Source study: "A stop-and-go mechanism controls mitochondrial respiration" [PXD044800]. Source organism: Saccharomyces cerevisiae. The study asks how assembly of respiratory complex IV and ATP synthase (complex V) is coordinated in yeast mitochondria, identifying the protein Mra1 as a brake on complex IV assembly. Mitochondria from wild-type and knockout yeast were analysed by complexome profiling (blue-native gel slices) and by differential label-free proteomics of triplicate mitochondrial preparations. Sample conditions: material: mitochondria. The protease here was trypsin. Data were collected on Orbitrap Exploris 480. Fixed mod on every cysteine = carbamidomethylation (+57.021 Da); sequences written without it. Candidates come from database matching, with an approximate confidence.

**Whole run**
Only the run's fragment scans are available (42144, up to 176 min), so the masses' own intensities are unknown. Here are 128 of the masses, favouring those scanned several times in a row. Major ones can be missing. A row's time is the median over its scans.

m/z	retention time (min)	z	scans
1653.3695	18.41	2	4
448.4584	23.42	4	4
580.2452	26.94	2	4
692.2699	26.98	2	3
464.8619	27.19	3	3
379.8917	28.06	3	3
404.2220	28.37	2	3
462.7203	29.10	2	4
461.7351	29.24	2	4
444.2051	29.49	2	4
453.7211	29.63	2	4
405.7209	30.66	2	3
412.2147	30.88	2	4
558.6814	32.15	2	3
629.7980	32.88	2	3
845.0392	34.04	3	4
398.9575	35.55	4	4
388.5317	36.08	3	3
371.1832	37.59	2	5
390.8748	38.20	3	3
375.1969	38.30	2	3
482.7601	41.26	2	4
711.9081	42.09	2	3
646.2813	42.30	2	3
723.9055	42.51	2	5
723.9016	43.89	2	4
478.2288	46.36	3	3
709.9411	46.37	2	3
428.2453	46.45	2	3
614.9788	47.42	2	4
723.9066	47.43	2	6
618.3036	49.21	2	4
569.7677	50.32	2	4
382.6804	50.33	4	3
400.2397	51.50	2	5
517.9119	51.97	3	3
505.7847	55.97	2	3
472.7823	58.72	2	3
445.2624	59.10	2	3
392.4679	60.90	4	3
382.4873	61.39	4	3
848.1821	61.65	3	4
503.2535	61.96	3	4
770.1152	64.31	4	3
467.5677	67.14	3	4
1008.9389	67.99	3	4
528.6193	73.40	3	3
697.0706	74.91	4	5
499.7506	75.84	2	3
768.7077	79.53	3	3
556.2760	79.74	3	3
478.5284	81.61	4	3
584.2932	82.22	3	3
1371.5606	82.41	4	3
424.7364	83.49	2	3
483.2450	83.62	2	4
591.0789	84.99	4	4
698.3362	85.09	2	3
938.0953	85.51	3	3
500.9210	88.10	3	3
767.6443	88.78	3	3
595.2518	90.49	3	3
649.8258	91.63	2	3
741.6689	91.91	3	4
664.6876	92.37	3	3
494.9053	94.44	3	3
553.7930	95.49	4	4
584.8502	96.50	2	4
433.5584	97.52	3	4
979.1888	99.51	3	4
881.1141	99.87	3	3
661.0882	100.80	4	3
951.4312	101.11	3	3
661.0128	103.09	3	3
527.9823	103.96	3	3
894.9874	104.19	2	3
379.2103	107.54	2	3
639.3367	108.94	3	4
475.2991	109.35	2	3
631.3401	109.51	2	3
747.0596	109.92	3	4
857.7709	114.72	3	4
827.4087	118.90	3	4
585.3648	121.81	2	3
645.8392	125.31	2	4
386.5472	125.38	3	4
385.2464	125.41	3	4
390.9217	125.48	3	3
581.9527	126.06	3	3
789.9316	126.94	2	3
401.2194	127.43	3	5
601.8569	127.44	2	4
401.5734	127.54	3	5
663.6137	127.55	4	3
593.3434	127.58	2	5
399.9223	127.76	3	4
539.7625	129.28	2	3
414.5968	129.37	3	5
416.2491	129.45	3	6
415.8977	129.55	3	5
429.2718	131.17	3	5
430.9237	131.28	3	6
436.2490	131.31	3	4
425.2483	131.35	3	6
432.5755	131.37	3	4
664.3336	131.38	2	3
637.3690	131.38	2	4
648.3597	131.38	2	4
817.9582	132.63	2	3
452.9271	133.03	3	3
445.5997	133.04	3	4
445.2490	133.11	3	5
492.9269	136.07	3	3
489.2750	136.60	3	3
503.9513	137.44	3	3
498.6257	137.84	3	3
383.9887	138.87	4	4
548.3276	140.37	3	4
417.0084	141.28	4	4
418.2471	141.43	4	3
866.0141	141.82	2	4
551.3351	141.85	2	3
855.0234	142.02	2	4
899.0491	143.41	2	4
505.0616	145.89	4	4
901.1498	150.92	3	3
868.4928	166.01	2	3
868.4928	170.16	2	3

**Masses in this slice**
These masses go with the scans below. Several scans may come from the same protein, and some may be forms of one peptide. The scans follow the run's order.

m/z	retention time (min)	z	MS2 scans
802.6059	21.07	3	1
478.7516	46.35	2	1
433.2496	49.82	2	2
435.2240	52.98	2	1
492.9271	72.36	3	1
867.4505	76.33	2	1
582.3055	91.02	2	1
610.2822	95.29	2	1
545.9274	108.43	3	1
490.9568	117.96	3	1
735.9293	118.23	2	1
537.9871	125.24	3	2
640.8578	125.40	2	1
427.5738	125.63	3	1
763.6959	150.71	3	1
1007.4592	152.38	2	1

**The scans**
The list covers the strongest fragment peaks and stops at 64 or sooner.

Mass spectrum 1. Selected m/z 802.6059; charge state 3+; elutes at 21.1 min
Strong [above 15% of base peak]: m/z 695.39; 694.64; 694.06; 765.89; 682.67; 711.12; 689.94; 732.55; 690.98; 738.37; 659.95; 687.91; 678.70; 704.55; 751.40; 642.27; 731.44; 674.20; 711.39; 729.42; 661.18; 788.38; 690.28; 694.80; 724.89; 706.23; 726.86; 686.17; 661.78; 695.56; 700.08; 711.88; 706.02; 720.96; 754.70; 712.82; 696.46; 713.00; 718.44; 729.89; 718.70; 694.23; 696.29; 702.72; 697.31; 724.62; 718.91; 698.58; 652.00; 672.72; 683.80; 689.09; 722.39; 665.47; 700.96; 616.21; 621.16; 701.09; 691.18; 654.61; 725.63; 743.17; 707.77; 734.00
Peak assignments: -
Matches: none found

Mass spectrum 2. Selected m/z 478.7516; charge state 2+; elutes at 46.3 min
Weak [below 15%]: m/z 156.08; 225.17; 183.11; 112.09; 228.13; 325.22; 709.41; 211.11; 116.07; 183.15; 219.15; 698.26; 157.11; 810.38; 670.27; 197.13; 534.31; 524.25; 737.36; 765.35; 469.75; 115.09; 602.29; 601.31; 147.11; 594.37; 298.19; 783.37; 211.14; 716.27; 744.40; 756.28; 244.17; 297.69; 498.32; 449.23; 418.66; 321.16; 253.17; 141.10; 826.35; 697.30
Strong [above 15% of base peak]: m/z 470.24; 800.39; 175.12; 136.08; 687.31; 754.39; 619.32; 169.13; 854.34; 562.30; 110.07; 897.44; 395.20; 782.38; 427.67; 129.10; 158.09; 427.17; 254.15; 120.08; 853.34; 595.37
Peak assignments: 175.12: y1 +R | 395.20: y3 +GY | 524.25: y4 +E | 687.31: y5 +Y | 800.39: y6 +L | 562.30: b4 | 619.32: b5 +G | 782.38: b6 +Y | 157.11: y1-H2O | 158.09: y1-NH3 | 321.16: y2-NH3 | 783.37: y6-NH3 | 253.17: b2-NH3 | 601.31: b5-H2O | 602.29: b5-NH3 | 765.35: b6-NH3 | 534.31: a4 | 754.39: a6 | 469.75: parent-H2O^2 | 470.24: parent-NH3^2 | 112.09: R-NH3 immonium | 136.08: Y immonium
Matches:
#1 RLYEGYR, 99%

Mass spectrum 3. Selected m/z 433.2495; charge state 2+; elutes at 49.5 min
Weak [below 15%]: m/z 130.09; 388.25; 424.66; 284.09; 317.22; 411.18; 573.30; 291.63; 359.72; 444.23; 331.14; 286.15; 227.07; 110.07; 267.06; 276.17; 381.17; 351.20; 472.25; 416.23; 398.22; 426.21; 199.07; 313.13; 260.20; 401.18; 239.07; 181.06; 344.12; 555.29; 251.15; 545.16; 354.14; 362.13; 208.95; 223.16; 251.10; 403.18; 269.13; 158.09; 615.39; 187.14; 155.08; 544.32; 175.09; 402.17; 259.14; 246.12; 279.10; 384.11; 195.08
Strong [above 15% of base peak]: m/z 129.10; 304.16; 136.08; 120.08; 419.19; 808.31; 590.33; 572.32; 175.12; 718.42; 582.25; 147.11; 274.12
Peak assignments: 175.12: y1 +R | 718.42: y6 | 359.72: y6^2 | 276.17: b2 +FK | 590.33: b5 +SNI | 158.09: y1-NH3 | 351.20: y6-NH3^2 | 259.14: b2-NH3 | 572.32: b5-H2O | 573.30: b5-NH3 | 120.08: F immonium
Matches:
#1 FKSNITR, 55%

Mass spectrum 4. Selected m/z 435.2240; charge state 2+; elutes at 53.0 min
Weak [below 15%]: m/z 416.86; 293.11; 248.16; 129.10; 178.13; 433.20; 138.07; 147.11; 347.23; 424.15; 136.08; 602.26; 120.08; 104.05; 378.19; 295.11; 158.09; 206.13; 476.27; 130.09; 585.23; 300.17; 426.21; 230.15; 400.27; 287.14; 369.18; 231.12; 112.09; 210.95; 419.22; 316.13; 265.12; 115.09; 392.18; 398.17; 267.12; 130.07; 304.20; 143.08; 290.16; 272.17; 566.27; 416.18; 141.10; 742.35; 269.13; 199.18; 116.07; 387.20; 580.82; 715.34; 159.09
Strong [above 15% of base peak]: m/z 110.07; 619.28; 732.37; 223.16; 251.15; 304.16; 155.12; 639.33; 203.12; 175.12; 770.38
Peak assignments: 147.11: y1 +K | 248.16: y2 +T | 347.23: y3 +V | 476.27: y4 +E | 639.33: y5 +Y | 770.38: y6 +M | 231.12: b2 +VM | 129.10: y1-H2O | 130.09: y1-NH3 | 230.15: y2-H2O | 203.12: a2 | 104.05: M immonium | 136.08: Y immonium
Matches:
#1 VMYEVTK, 99%

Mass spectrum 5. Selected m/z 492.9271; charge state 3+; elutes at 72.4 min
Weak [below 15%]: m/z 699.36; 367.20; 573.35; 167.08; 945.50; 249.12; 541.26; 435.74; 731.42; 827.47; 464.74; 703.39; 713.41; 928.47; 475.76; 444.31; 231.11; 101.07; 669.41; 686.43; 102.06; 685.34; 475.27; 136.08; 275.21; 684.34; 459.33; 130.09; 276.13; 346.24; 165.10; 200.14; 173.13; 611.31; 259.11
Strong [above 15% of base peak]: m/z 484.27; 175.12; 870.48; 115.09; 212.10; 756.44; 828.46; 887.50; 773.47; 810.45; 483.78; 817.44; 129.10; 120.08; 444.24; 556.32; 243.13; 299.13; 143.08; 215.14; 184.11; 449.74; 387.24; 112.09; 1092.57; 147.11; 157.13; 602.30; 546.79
Peak assignments: 147.11: y1 +K | 275.21: y2 +K | 346.24: y3 +A | 459.33: y4 +L | 703.39: y6 +ED | 817.44: y7 +N | 945.50: y8 +Q | 1092.57: y9 +F | 546.79: y9^2 | 611.31: y10^2 +E | 143.08: b2 +AA | 129.10: y1-H2O | 130.09: y1-NH3 | 928.47: y8-NH3 | 464.74: y8-NH3^2 | 602.30: y10-H2O^2 | 367.20: b4-H2O | 115.09: a2 | 101.07: Q immonium | 102.06: E immonium | 120.08: F immonium
Matches:
#1 AAIEFQNEDLAKK, 99%

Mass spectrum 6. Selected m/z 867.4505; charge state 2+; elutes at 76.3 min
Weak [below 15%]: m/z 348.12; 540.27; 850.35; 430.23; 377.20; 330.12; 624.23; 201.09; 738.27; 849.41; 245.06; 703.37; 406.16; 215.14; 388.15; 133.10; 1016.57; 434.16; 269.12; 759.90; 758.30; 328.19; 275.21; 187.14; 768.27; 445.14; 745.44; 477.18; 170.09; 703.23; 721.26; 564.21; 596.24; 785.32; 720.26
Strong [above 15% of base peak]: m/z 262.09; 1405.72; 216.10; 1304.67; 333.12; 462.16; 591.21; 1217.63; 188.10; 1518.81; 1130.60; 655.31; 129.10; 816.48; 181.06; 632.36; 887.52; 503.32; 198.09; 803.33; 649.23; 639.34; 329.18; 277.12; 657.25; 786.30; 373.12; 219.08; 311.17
Peak assignments: 275.21: y2 +KK | 503.32: y4 +DI | 632.36: y5 +E | 745.44: y6 +L | 816.48: y7 +A | 887.52: y8 +A | 1016.57: y9 +E | 1130.60: y10 +N | 1217.63: y11 +S | 1304.67: y12 +S | 1405.72: y13 +T | 703.37: y13^2 | 1518.81: y14 +L | 759.90: y14^2 | 216.10: b2 +NT | 329.18: b3 +L | 430.23: b4 +T | 129.10: y1-H2O | 198.09: b2-H2O | 311.17: b3-H2O | 188.10: a2 | 187.14: int TL-CO | 201.09: int EA | 215.14: int TL
Matches:
#1 NTLTSSNEAALEDIKK, 99%

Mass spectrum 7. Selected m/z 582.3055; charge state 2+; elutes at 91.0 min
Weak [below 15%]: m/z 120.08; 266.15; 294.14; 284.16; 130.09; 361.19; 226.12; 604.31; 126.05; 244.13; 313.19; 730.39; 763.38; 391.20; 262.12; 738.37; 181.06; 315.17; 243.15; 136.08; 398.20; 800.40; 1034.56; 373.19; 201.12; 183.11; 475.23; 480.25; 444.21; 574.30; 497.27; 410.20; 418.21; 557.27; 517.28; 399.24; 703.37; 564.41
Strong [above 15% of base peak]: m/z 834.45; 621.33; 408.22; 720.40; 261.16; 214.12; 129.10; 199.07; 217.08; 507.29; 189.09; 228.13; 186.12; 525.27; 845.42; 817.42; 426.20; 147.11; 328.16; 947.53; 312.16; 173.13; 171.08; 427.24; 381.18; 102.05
Peak assignments: 147.11: y1 +K | 261.16: y2 +N | 408.22: y3 +F | 507.29: y4 +V | 621.33: y5 +N | 720.40: y6 +V | 834.45: y7 +N | 947.53: y8 +I | 1034.56: y9 +S | 217.08: b2 +ES | 444.21: b4 +IN | 129.10: y1-H2O | 130.09: y1-NH3 | 243.15: y2-H2O | 244.13: y2-NH3 | 391.20: y3-NH3 | 604.31: y5-NH3 | 703.37: y6-NH3 | 817.42: y7-NH3 | 199.07: b2-H2O | 312.16: b3-H2O | 426.20: b4-H2O | 525.27: b5-H2O | 738.37: b7-H2O | 102.05: a1 | 189.09: a2 | 173.13: int SI-CO | 183.11: int SI-H2O | 186.12: int NV-CO | 201.12: int SI | 214.12: int NV | 228.13: int IN | 262.12: int FN | 313.19: int VNV | 315.17: int SIN | 328.16: int NVN | 361.19: int NVF | 475.23: int NVFN | 120.08: F immonium
Matches:
#1 ESINVNVFNK, 99%

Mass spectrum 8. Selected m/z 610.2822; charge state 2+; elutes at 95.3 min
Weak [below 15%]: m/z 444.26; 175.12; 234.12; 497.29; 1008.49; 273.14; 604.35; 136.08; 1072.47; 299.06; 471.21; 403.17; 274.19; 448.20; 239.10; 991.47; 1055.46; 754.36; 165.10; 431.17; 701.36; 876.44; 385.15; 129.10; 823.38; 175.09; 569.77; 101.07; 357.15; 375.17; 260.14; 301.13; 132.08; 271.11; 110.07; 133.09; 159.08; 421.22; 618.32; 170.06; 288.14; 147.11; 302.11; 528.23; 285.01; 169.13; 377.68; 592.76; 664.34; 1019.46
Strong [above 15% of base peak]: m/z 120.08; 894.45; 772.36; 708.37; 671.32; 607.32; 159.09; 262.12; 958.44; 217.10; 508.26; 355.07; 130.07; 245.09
Peak assignments: 175.12: y1 +R | 274.19: y2 +V | 421.22: y3 +M[Oxidation] | 508.26: y4 +S | 671.32: y5 +Y | 772.36: y6 +T | 958.44: y7 +W | 262.12: b2 +FN | 448.20: b3 +W | 444.26: y4-CH4SO | 607.32: y5-CH4SO | 708.37: y6-CH4SO | 754.36: y6-H2O | 377.68: y6-H2O^2 | 894.45: y7-CH4SO | 471.21: y7-NH3^2 | 1008.49: y8-CH4SO | 1055.46: y8-NH3 | 528.23: y8-NH3^2 | 245.09: b2-NH3 | 431.17: b3-NH3 | 234.12: a2 | 260.14: int WT-CO | 273.14: int NW-CO | 288.14: int WT | 301.13: int NW | 120.08: F immonium | 136.08: Y immonium | 159.09: W immonium
Matches:
#1 FNWTYSM[Oxidation]VR, 99%

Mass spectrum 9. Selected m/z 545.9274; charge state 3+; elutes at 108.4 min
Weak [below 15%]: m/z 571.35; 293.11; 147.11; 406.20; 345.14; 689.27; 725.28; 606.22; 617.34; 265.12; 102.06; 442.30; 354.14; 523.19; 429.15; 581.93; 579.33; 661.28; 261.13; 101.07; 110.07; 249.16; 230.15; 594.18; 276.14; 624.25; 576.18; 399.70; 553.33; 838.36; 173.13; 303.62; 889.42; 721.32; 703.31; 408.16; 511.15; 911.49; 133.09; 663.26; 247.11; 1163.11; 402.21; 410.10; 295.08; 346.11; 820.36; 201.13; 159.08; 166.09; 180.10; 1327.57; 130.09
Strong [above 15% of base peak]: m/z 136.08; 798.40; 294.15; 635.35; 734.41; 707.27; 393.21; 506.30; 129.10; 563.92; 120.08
Peak assignments: 147.11: y1 +K | 294.15: y2 +M[Oxidation] | 393.21: y3 +V | 506.30: y4 +L | 635.35: y5 +E | 798.40: y6 +Y | 399.70: y6^2 | 911.49: y7 +L | 408.16: b3 +IMM[Dioxidation] | 523.19: b4 +D | 725.28: b6 +TT | 838.36: b7 +L | 129.10: y1-H2O | 130.09: y1-NH3 | 230.15: y2-CH4SO | 276.14: y2-H2O | 442.30: y4-CH4SO | 571.35: y5-CH4SO | 617.34: y5-H2O | 734.41: y6-CH4SO | 606.22: b5-H2O | 707.27: b6-H2O | 820.36: b7-H2O | 247.11: int VM[Oxidation] | 265.12: int YE-CO | 293.11: int YE | 295.08: int MM[Dioxidation] | 406.20: int LYE | 410.10: int MM[Dioxidation]D | 511.15: int MM[Dioxidation]DT | 102.06: E immonium | 136.08: Y immonium
Matches:
#1 IMM[Dioxidation]DTTLYELVM[Oxidation]K, 65%
#2 IM[Dioxidation]MDTTLYELVM[Oxidation]K, 20%
The fragments leave the site open.

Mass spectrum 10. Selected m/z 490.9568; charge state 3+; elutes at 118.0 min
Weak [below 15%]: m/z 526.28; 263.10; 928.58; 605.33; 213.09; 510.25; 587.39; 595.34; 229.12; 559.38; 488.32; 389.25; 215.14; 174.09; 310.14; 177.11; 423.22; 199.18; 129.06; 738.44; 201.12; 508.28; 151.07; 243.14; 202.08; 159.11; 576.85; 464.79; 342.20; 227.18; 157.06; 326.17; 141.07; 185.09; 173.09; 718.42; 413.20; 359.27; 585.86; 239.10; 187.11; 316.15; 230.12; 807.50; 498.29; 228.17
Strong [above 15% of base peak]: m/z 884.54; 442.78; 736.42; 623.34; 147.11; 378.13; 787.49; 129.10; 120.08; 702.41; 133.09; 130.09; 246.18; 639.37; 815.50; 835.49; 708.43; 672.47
Peak assignments: 147.11: y1 +K | 389.25: y3 +NK | 488.32: y4 +V | 587.39: y5 +V | 702.41: y6 +D | 815.50: y7 +L | 928.58: y8 +L | 464.79: y8^2 | 585.86: y10^2 +EI | 202.08: b2 +NS | 129.10: y1-H2O | 130.09: y1-NH3 | 576.85: y10-H2O^2 | 174.09: a2
Matches:
#1 NSVEILLDVVNKK, 99%

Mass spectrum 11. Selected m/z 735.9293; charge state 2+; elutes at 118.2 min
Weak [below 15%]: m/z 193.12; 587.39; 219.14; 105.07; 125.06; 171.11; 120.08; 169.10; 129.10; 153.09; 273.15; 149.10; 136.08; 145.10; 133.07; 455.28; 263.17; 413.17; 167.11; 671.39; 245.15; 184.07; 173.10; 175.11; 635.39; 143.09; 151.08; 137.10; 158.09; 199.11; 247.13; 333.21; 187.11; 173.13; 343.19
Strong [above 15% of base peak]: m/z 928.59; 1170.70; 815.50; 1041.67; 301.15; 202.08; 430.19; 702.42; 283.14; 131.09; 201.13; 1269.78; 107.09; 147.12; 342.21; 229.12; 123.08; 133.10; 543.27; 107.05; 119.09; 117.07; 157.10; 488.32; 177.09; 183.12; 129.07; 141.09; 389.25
Same neutral mass as scan 10, at another charge and at about the same time. Shared peaks include scan 10's b2, y1, y3, y4, y5, y6, y7 and y8.
Peak assignments: 147.12: y1 +K | 389.25: y3 +NK | 488.32: y4 +V | 587.39: y5 +V | 702.42: y6 +D | 815.50: y7 +L | 928.59: y8 +L | 1041.67: y9 +I | 1170.70: y10 +E | 1269.78: y11 +V | 635.39: y11^2 | 202.08: b2 +NS | 301.15: b3 +V | 430.19: b4 +E | 543.27: b5 +I | 129.10: y1-H2O | 343.19: y6-NH3^2 | 184.07: b2-H2O | 283.14: b3-H2O | 413.17: b4-NH3 | 273.15: a3 | 201.13: int VE-CO | 229.12: int VE
Matches:
#1 NSVEILLDVVNKK, 99%

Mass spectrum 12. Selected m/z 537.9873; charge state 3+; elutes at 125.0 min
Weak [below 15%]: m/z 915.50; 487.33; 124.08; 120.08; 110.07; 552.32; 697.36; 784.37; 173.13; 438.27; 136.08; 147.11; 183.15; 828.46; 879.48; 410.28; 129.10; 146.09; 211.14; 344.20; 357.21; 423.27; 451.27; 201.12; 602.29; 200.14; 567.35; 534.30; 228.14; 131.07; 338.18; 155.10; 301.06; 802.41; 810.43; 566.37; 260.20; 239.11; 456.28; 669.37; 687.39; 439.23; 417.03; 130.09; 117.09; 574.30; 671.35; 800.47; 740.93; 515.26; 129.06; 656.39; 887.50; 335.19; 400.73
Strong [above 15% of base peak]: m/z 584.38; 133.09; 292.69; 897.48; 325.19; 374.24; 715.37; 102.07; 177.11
Peak assignments: 147.11: y1 +K | 260.20: y2 +L | 374.24: y3 +N | 487.33: y4 +I | 584.38: y5 +P | 292.69: y5^2 | 201.12: b2 +IS | 451.27: b4 +LH | 552.32: b5 +T | 715.37: b6 +Y | 828.46: b7 +L | 915.50: b8 +S | 129.10: y1-H2O | 130.09: y1-NH3 | 357.21: y3-NH3 | 567.35: y5-NH3 | 740.93: y13-H2O^2 | 534.30: b5-H2O | 897.48: b8-H2O | 173.13: a2 | 423.27: a4 | 800.47: a7 | 887.50: a8 | 183.15: int IP-CO | 200.14: int IN-CO | 211.14: int IP | 228.14: int IN | 239.11: int HT | 325.19: int PIN | 338.18: int SLH | 438.27: int IPIN | 439.23: int SLHT | 515.26: int LHTY | 110.07: H immonium | 136.08: Y immonium
Matches:
#1 ISLHTYLSIPINLK, 99%

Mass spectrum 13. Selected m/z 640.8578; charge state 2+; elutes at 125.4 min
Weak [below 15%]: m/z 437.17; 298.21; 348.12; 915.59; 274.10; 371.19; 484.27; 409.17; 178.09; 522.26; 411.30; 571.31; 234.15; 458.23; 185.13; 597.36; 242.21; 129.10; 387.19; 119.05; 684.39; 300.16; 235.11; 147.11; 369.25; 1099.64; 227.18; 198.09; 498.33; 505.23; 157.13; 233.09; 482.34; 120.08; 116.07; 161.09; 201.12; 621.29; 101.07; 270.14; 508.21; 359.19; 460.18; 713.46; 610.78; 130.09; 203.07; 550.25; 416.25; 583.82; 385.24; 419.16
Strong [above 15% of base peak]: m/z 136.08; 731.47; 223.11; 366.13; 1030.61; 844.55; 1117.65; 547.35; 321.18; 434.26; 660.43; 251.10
Peak assignments: 147.11: y1 +K | 234.15: y2 +S | 321.18: y3 +S | 434.26: y4 +L | 547.35: y5 +I | 660.43: y6 +I | 731.47: y7 +A | 844.55: y8 +I | 915.59: y9 +A | 1030.61: y10 +D | 1117.65: y11 +S | 251.10: b2 +YS | 366.13: b3 +D | 437.17: b4 +A | 550.25: b5 +I | 621.29: b6 +A | 129.10: y1-H2O | 130.09: y1-NH3 | 416.25: y4-H2O | 1099.64: y11-H2O | 233.09: b2-H2O | 348.12: b3-H2O | 419.16: b4-H2O | 223.11: a2 | 409.17: a4 | 522.26: a5 | 157.13: int AI-CO | 185.13: int AI | 201.12: int LS | 203.07: int SD | 227.18: int II | 274.10: int SDA | 298.21: int IAI | 300.16: int DAI | 369.25: int AIAI | 371.19: int DAIA | 387.19: int SDAI | 411.30: int IAII | 136.08: Y immonium
Matches:
#1 YSDAIAIILSSK, 99%

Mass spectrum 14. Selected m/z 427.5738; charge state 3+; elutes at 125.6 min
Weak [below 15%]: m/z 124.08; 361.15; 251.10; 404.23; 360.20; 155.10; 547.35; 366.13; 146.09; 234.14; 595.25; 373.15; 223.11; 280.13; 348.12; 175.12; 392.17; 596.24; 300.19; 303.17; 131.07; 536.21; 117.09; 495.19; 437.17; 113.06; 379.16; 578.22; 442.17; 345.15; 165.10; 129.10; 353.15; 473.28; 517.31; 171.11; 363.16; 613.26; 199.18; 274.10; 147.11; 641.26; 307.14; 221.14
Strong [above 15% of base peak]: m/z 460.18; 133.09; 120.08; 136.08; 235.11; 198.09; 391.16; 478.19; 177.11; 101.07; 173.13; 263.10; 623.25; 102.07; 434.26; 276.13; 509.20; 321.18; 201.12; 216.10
The same neutral mass as scan 13, at another charge and at about the same time. The peaks in common include that scan's b2, b3, b4, y1, y2, y3, y4 and y5.
Peak assignments: 147.11: y1 +K | 234.14: y2 +S | 321.18: y3 +S | 434.26: y4 +L | 547.35: y5 +I | 251.10: b2 +YS | 366.13: b3 +D | 437.17: b4 +A | 129.10: y1-H2O | 348.12: b3-H2O | 223.11: a2 | 136.08: Y immonium
Matches:
#1 YSDAIAIILSSK, 99%

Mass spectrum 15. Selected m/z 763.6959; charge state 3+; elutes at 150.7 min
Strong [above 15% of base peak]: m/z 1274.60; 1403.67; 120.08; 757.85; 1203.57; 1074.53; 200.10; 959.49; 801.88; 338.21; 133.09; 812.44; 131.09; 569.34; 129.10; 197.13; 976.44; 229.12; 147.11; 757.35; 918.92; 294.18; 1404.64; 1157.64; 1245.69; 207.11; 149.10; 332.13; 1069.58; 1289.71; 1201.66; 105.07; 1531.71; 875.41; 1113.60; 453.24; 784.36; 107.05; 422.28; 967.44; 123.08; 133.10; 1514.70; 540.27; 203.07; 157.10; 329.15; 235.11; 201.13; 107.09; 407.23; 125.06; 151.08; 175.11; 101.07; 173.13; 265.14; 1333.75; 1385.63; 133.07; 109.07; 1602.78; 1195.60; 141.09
Peak assignments: 147.11: y1 +K | 294.18: y2 +F | 422.28: y3 +K | 569.34: y4 +F | 812.44: y6 +NE | 959.49: y7 +F | 1074.53: y8 +D | 1203.57: y9 +E | 1274.60: y10 +A | 1403.67: y11 +E | 1531.71: y12 +Q | 801.88: y13^2 +A | 875.41: y14^2 +F | 918.92: y15^2 +S | 976.44: y16^2 +D | 338.21: b3 +[Gln->pyro-Glu]-QLL | 453.24: b4 +D | 540.27: b5 +S | 129.10: y1-H2O | 1385.63: y11-H2O | 1514.70: y12-NH3 | 757.35: y12-H2O^2 | 757.85: y12-NH3^2 | 967.44: y16-H2O^2 | 207.11: b2-H2O | 197.13: a2 | 200.10: int AQ | 203.07: int DS | 229.12: int LD | 235.11: int SF | 329.15: int AQE | 101.07: Q immonium | 120.08: F immonium
Matches:
#1 [Gln->pyro-Glu]-QLLDSFAQEAEDFNEFKFK, 99%

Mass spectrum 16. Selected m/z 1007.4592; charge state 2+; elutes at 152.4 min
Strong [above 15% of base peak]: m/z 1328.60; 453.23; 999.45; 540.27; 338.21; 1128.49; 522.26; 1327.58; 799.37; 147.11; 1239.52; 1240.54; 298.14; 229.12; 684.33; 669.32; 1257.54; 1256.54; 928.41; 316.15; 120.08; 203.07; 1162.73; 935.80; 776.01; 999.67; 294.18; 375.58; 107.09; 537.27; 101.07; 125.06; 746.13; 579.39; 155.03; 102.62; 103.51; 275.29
Against scan 15, the neutral mass is about 275.16 Da lighter. Shared peaks include scan 15's b3, b4, b5, y1 and y2. Shifted by that mass: scan 15's y6 to 537.27 (y4 here), y7 to 684.33 (y5 here), y8 to 799.37 (y6 here), y9 to 928.41 (y7 here), y10 to 999.45 (y8 here).
Peak assignments: 147.11: y1 +K | 294.18: y2 +F | 537.27: y4 +NE | 684.33: y5 +F | 799.37: y6 +D | 928.41: y7 +E | 999.45: y8 +A | 1128.49: y9 +E | 1256.54: y10 +Q | 1327.58: y11 +A | 338.21: b3 +[Gln->pyro-Glu]-QLL | 453.23: b4 +D | 540.27: b5 +S | 1239.52: y10-NH3 | 522.26: b5-H2O | 669.32: b6-H2O | 203.07: int DS | 229.12: int LD | 298.14: int LDS-H2O | 316.15: int LDS | 120.08: F immonium | 1257.54: y10 M+1 | 1328.60: y11 M+1
Matches:
#1 [Gln->pyro-Glu]-QLLDSFAQEAEDFNEFK, 99%

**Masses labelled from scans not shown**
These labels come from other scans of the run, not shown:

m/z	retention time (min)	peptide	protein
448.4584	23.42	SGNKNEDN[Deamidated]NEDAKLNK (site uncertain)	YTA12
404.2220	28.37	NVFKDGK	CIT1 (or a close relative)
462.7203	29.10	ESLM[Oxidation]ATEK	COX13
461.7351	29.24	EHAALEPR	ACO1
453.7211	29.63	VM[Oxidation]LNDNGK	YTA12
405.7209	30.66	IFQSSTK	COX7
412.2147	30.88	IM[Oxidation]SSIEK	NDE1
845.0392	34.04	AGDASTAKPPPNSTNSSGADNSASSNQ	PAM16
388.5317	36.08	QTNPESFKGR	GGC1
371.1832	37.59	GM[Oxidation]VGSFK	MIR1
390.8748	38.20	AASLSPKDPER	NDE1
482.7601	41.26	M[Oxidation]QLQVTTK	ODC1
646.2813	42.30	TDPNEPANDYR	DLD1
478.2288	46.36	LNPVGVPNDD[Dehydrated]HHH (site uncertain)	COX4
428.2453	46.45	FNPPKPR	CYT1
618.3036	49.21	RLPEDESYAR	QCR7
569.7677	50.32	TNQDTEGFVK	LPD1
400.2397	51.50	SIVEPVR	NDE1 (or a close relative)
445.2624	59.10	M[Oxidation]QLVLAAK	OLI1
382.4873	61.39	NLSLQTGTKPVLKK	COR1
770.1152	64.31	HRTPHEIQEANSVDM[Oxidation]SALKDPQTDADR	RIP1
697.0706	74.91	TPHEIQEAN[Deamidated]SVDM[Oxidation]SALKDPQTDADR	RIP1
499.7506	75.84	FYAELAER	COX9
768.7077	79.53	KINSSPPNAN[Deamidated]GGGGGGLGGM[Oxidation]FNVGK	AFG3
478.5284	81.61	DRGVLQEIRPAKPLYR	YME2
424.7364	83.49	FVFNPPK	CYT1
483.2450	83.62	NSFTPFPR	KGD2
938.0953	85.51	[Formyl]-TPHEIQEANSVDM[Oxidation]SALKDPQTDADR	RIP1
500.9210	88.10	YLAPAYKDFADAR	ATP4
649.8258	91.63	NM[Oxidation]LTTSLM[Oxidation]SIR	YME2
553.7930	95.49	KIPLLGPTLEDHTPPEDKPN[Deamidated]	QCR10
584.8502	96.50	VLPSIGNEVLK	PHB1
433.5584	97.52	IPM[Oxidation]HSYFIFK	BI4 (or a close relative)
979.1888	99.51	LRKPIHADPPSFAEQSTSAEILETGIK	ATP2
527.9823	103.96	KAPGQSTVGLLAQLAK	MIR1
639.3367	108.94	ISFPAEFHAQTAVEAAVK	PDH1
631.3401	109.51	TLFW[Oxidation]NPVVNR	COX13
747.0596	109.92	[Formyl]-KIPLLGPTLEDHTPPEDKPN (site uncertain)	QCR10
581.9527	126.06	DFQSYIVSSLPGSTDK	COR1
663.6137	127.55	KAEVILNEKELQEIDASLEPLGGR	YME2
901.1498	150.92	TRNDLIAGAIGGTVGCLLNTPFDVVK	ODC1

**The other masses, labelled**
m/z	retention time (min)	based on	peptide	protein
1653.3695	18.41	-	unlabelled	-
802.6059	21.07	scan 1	unlabelled	-
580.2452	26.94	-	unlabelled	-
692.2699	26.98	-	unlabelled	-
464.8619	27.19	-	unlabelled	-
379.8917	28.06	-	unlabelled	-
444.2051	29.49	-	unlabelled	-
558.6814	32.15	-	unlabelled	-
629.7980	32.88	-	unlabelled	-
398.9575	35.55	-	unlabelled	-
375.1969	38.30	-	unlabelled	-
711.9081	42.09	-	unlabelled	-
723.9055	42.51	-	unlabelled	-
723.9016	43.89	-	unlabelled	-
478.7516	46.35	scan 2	RLYEGYR	CCM1
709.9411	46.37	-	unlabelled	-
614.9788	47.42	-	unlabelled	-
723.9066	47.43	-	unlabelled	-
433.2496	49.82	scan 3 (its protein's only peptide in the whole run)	FKSNITR (uncertain)	APL1, if the peptide is right (rests on one peptide)
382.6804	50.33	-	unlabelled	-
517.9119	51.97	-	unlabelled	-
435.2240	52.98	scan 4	VMYEVTK	CCM1
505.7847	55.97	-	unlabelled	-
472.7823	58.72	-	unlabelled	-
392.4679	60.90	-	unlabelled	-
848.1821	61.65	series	probably an ethoxylated polymer, one of a series 44.026 Da apart in neutral mass	-
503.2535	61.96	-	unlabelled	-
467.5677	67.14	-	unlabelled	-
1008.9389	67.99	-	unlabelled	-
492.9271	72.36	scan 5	AAIEFQNEDLAKK	CCM1
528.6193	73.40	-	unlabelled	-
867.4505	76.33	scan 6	NTLTSSNEAALEDIKK	CCM1
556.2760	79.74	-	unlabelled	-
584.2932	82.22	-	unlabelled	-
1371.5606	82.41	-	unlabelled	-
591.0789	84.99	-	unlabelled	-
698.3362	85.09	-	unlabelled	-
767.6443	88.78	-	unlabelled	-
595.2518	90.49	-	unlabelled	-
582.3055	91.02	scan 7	ESINVNVFNK	CCM1
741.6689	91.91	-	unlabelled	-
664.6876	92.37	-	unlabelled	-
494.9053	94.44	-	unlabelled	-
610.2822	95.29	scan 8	FNWTYSM[Oxidation]VR	CCM1
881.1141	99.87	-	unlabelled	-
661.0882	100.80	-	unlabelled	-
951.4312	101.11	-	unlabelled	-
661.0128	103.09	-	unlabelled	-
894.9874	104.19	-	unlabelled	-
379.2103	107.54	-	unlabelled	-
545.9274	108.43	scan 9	IMM[Dioxidation]DTTLYELVM[Oxidation]K (site uncertain)	CCM1
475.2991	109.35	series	probably an ethoxylated polymer, one of a series 44.026 Da apart in neutral mass	-
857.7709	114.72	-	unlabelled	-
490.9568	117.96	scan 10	NSVEILLDVVNKK	CCM1
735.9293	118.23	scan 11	NSVEILLDVVNKK	CCM1
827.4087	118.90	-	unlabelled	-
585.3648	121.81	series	probably an ethoxylated polymer, one of a series 44.026 Da apart in neutral mass	-
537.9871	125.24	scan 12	ISLHTYLSIPINLK	CCM1
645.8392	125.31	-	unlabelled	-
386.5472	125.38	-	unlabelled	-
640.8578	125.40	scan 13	YSDAIAIILSSK	CCM1
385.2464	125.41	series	probably an ethoxylated polymer, one of a series 44.026 Da apart in neutral mass	-
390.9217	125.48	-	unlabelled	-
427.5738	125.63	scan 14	YSDAIAIILSSK	CCM1
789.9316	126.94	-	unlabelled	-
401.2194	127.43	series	probably an ethoxylated polymer, one of a series 44.026 Da apart in neutral mass	-
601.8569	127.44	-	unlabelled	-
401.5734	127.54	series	probably an ethoxylated polymer, one of a series 44.026 Da apart in neutral mass	-
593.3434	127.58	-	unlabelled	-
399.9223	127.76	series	probably an ethoxylated polymer, one of a series 44.026 Da apart in neutral mass	-
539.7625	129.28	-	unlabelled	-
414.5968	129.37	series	probably an ethoxylated polymer, one of a series 44.026 Da apart in neutral mass	-
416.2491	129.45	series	probably an ethoxylated polymer, one of a series 44.026 Da apart in neutral mass	-
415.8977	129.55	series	probably an ethoxylated polymer, one of a series 44.026 Da apart in neutral mass	-
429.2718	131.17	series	probably an ethoxylated polymer, one of a series 44.026 Da apart in neutral mass	-
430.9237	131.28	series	probably an ethoxylated polymer, one of a series 44.026 Da apart in neutral mass	-
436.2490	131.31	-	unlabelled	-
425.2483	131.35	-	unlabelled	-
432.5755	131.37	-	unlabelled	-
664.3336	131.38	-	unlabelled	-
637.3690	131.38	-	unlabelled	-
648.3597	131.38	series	probably an ethoxylated polymer, one of a series 44.026 Da apart in neutral mass	-
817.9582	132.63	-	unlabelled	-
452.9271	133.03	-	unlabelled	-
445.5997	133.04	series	probably an ethoxylated polymer, one of a series 44.026 Da apart in neutral mass	-
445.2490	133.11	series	probably an ethoxylated polymer, one of a series 44.026 Da apart in neutral mass	-
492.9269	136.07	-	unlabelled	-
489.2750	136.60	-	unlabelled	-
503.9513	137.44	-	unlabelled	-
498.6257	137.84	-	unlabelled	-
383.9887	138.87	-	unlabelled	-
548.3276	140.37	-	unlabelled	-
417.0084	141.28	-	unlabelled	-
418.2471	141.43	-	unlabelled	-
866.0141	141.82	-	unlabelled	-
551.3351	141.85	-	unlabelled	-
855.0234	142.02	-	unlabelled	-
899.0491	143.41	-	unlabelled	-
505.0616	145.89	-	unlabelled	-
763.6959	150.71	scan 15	[Gln->pyro-Glu]-QLLDSFAQEAEDFNEFKFK	CCM1
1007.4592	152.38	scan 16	[Gln->pyro-Glu]-QLLDSFAQEAEDFNEFK	CCM1
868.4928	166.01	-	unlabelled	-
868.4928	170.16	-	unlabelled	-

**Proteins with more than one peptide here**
- Scans 2, 4, 5, 6, 7, 8, 9, 10, 11, 12, 13, 14, 15 and 16: 12 peptides of Mitochondrial 15S rRNA processing factor CCM1 (CCM1, P48237). These scans cover residues 587-602, 605-630, 634-657, 682-688, 734-759, 802-813, 816-824 and 837-849 of its 864 residues.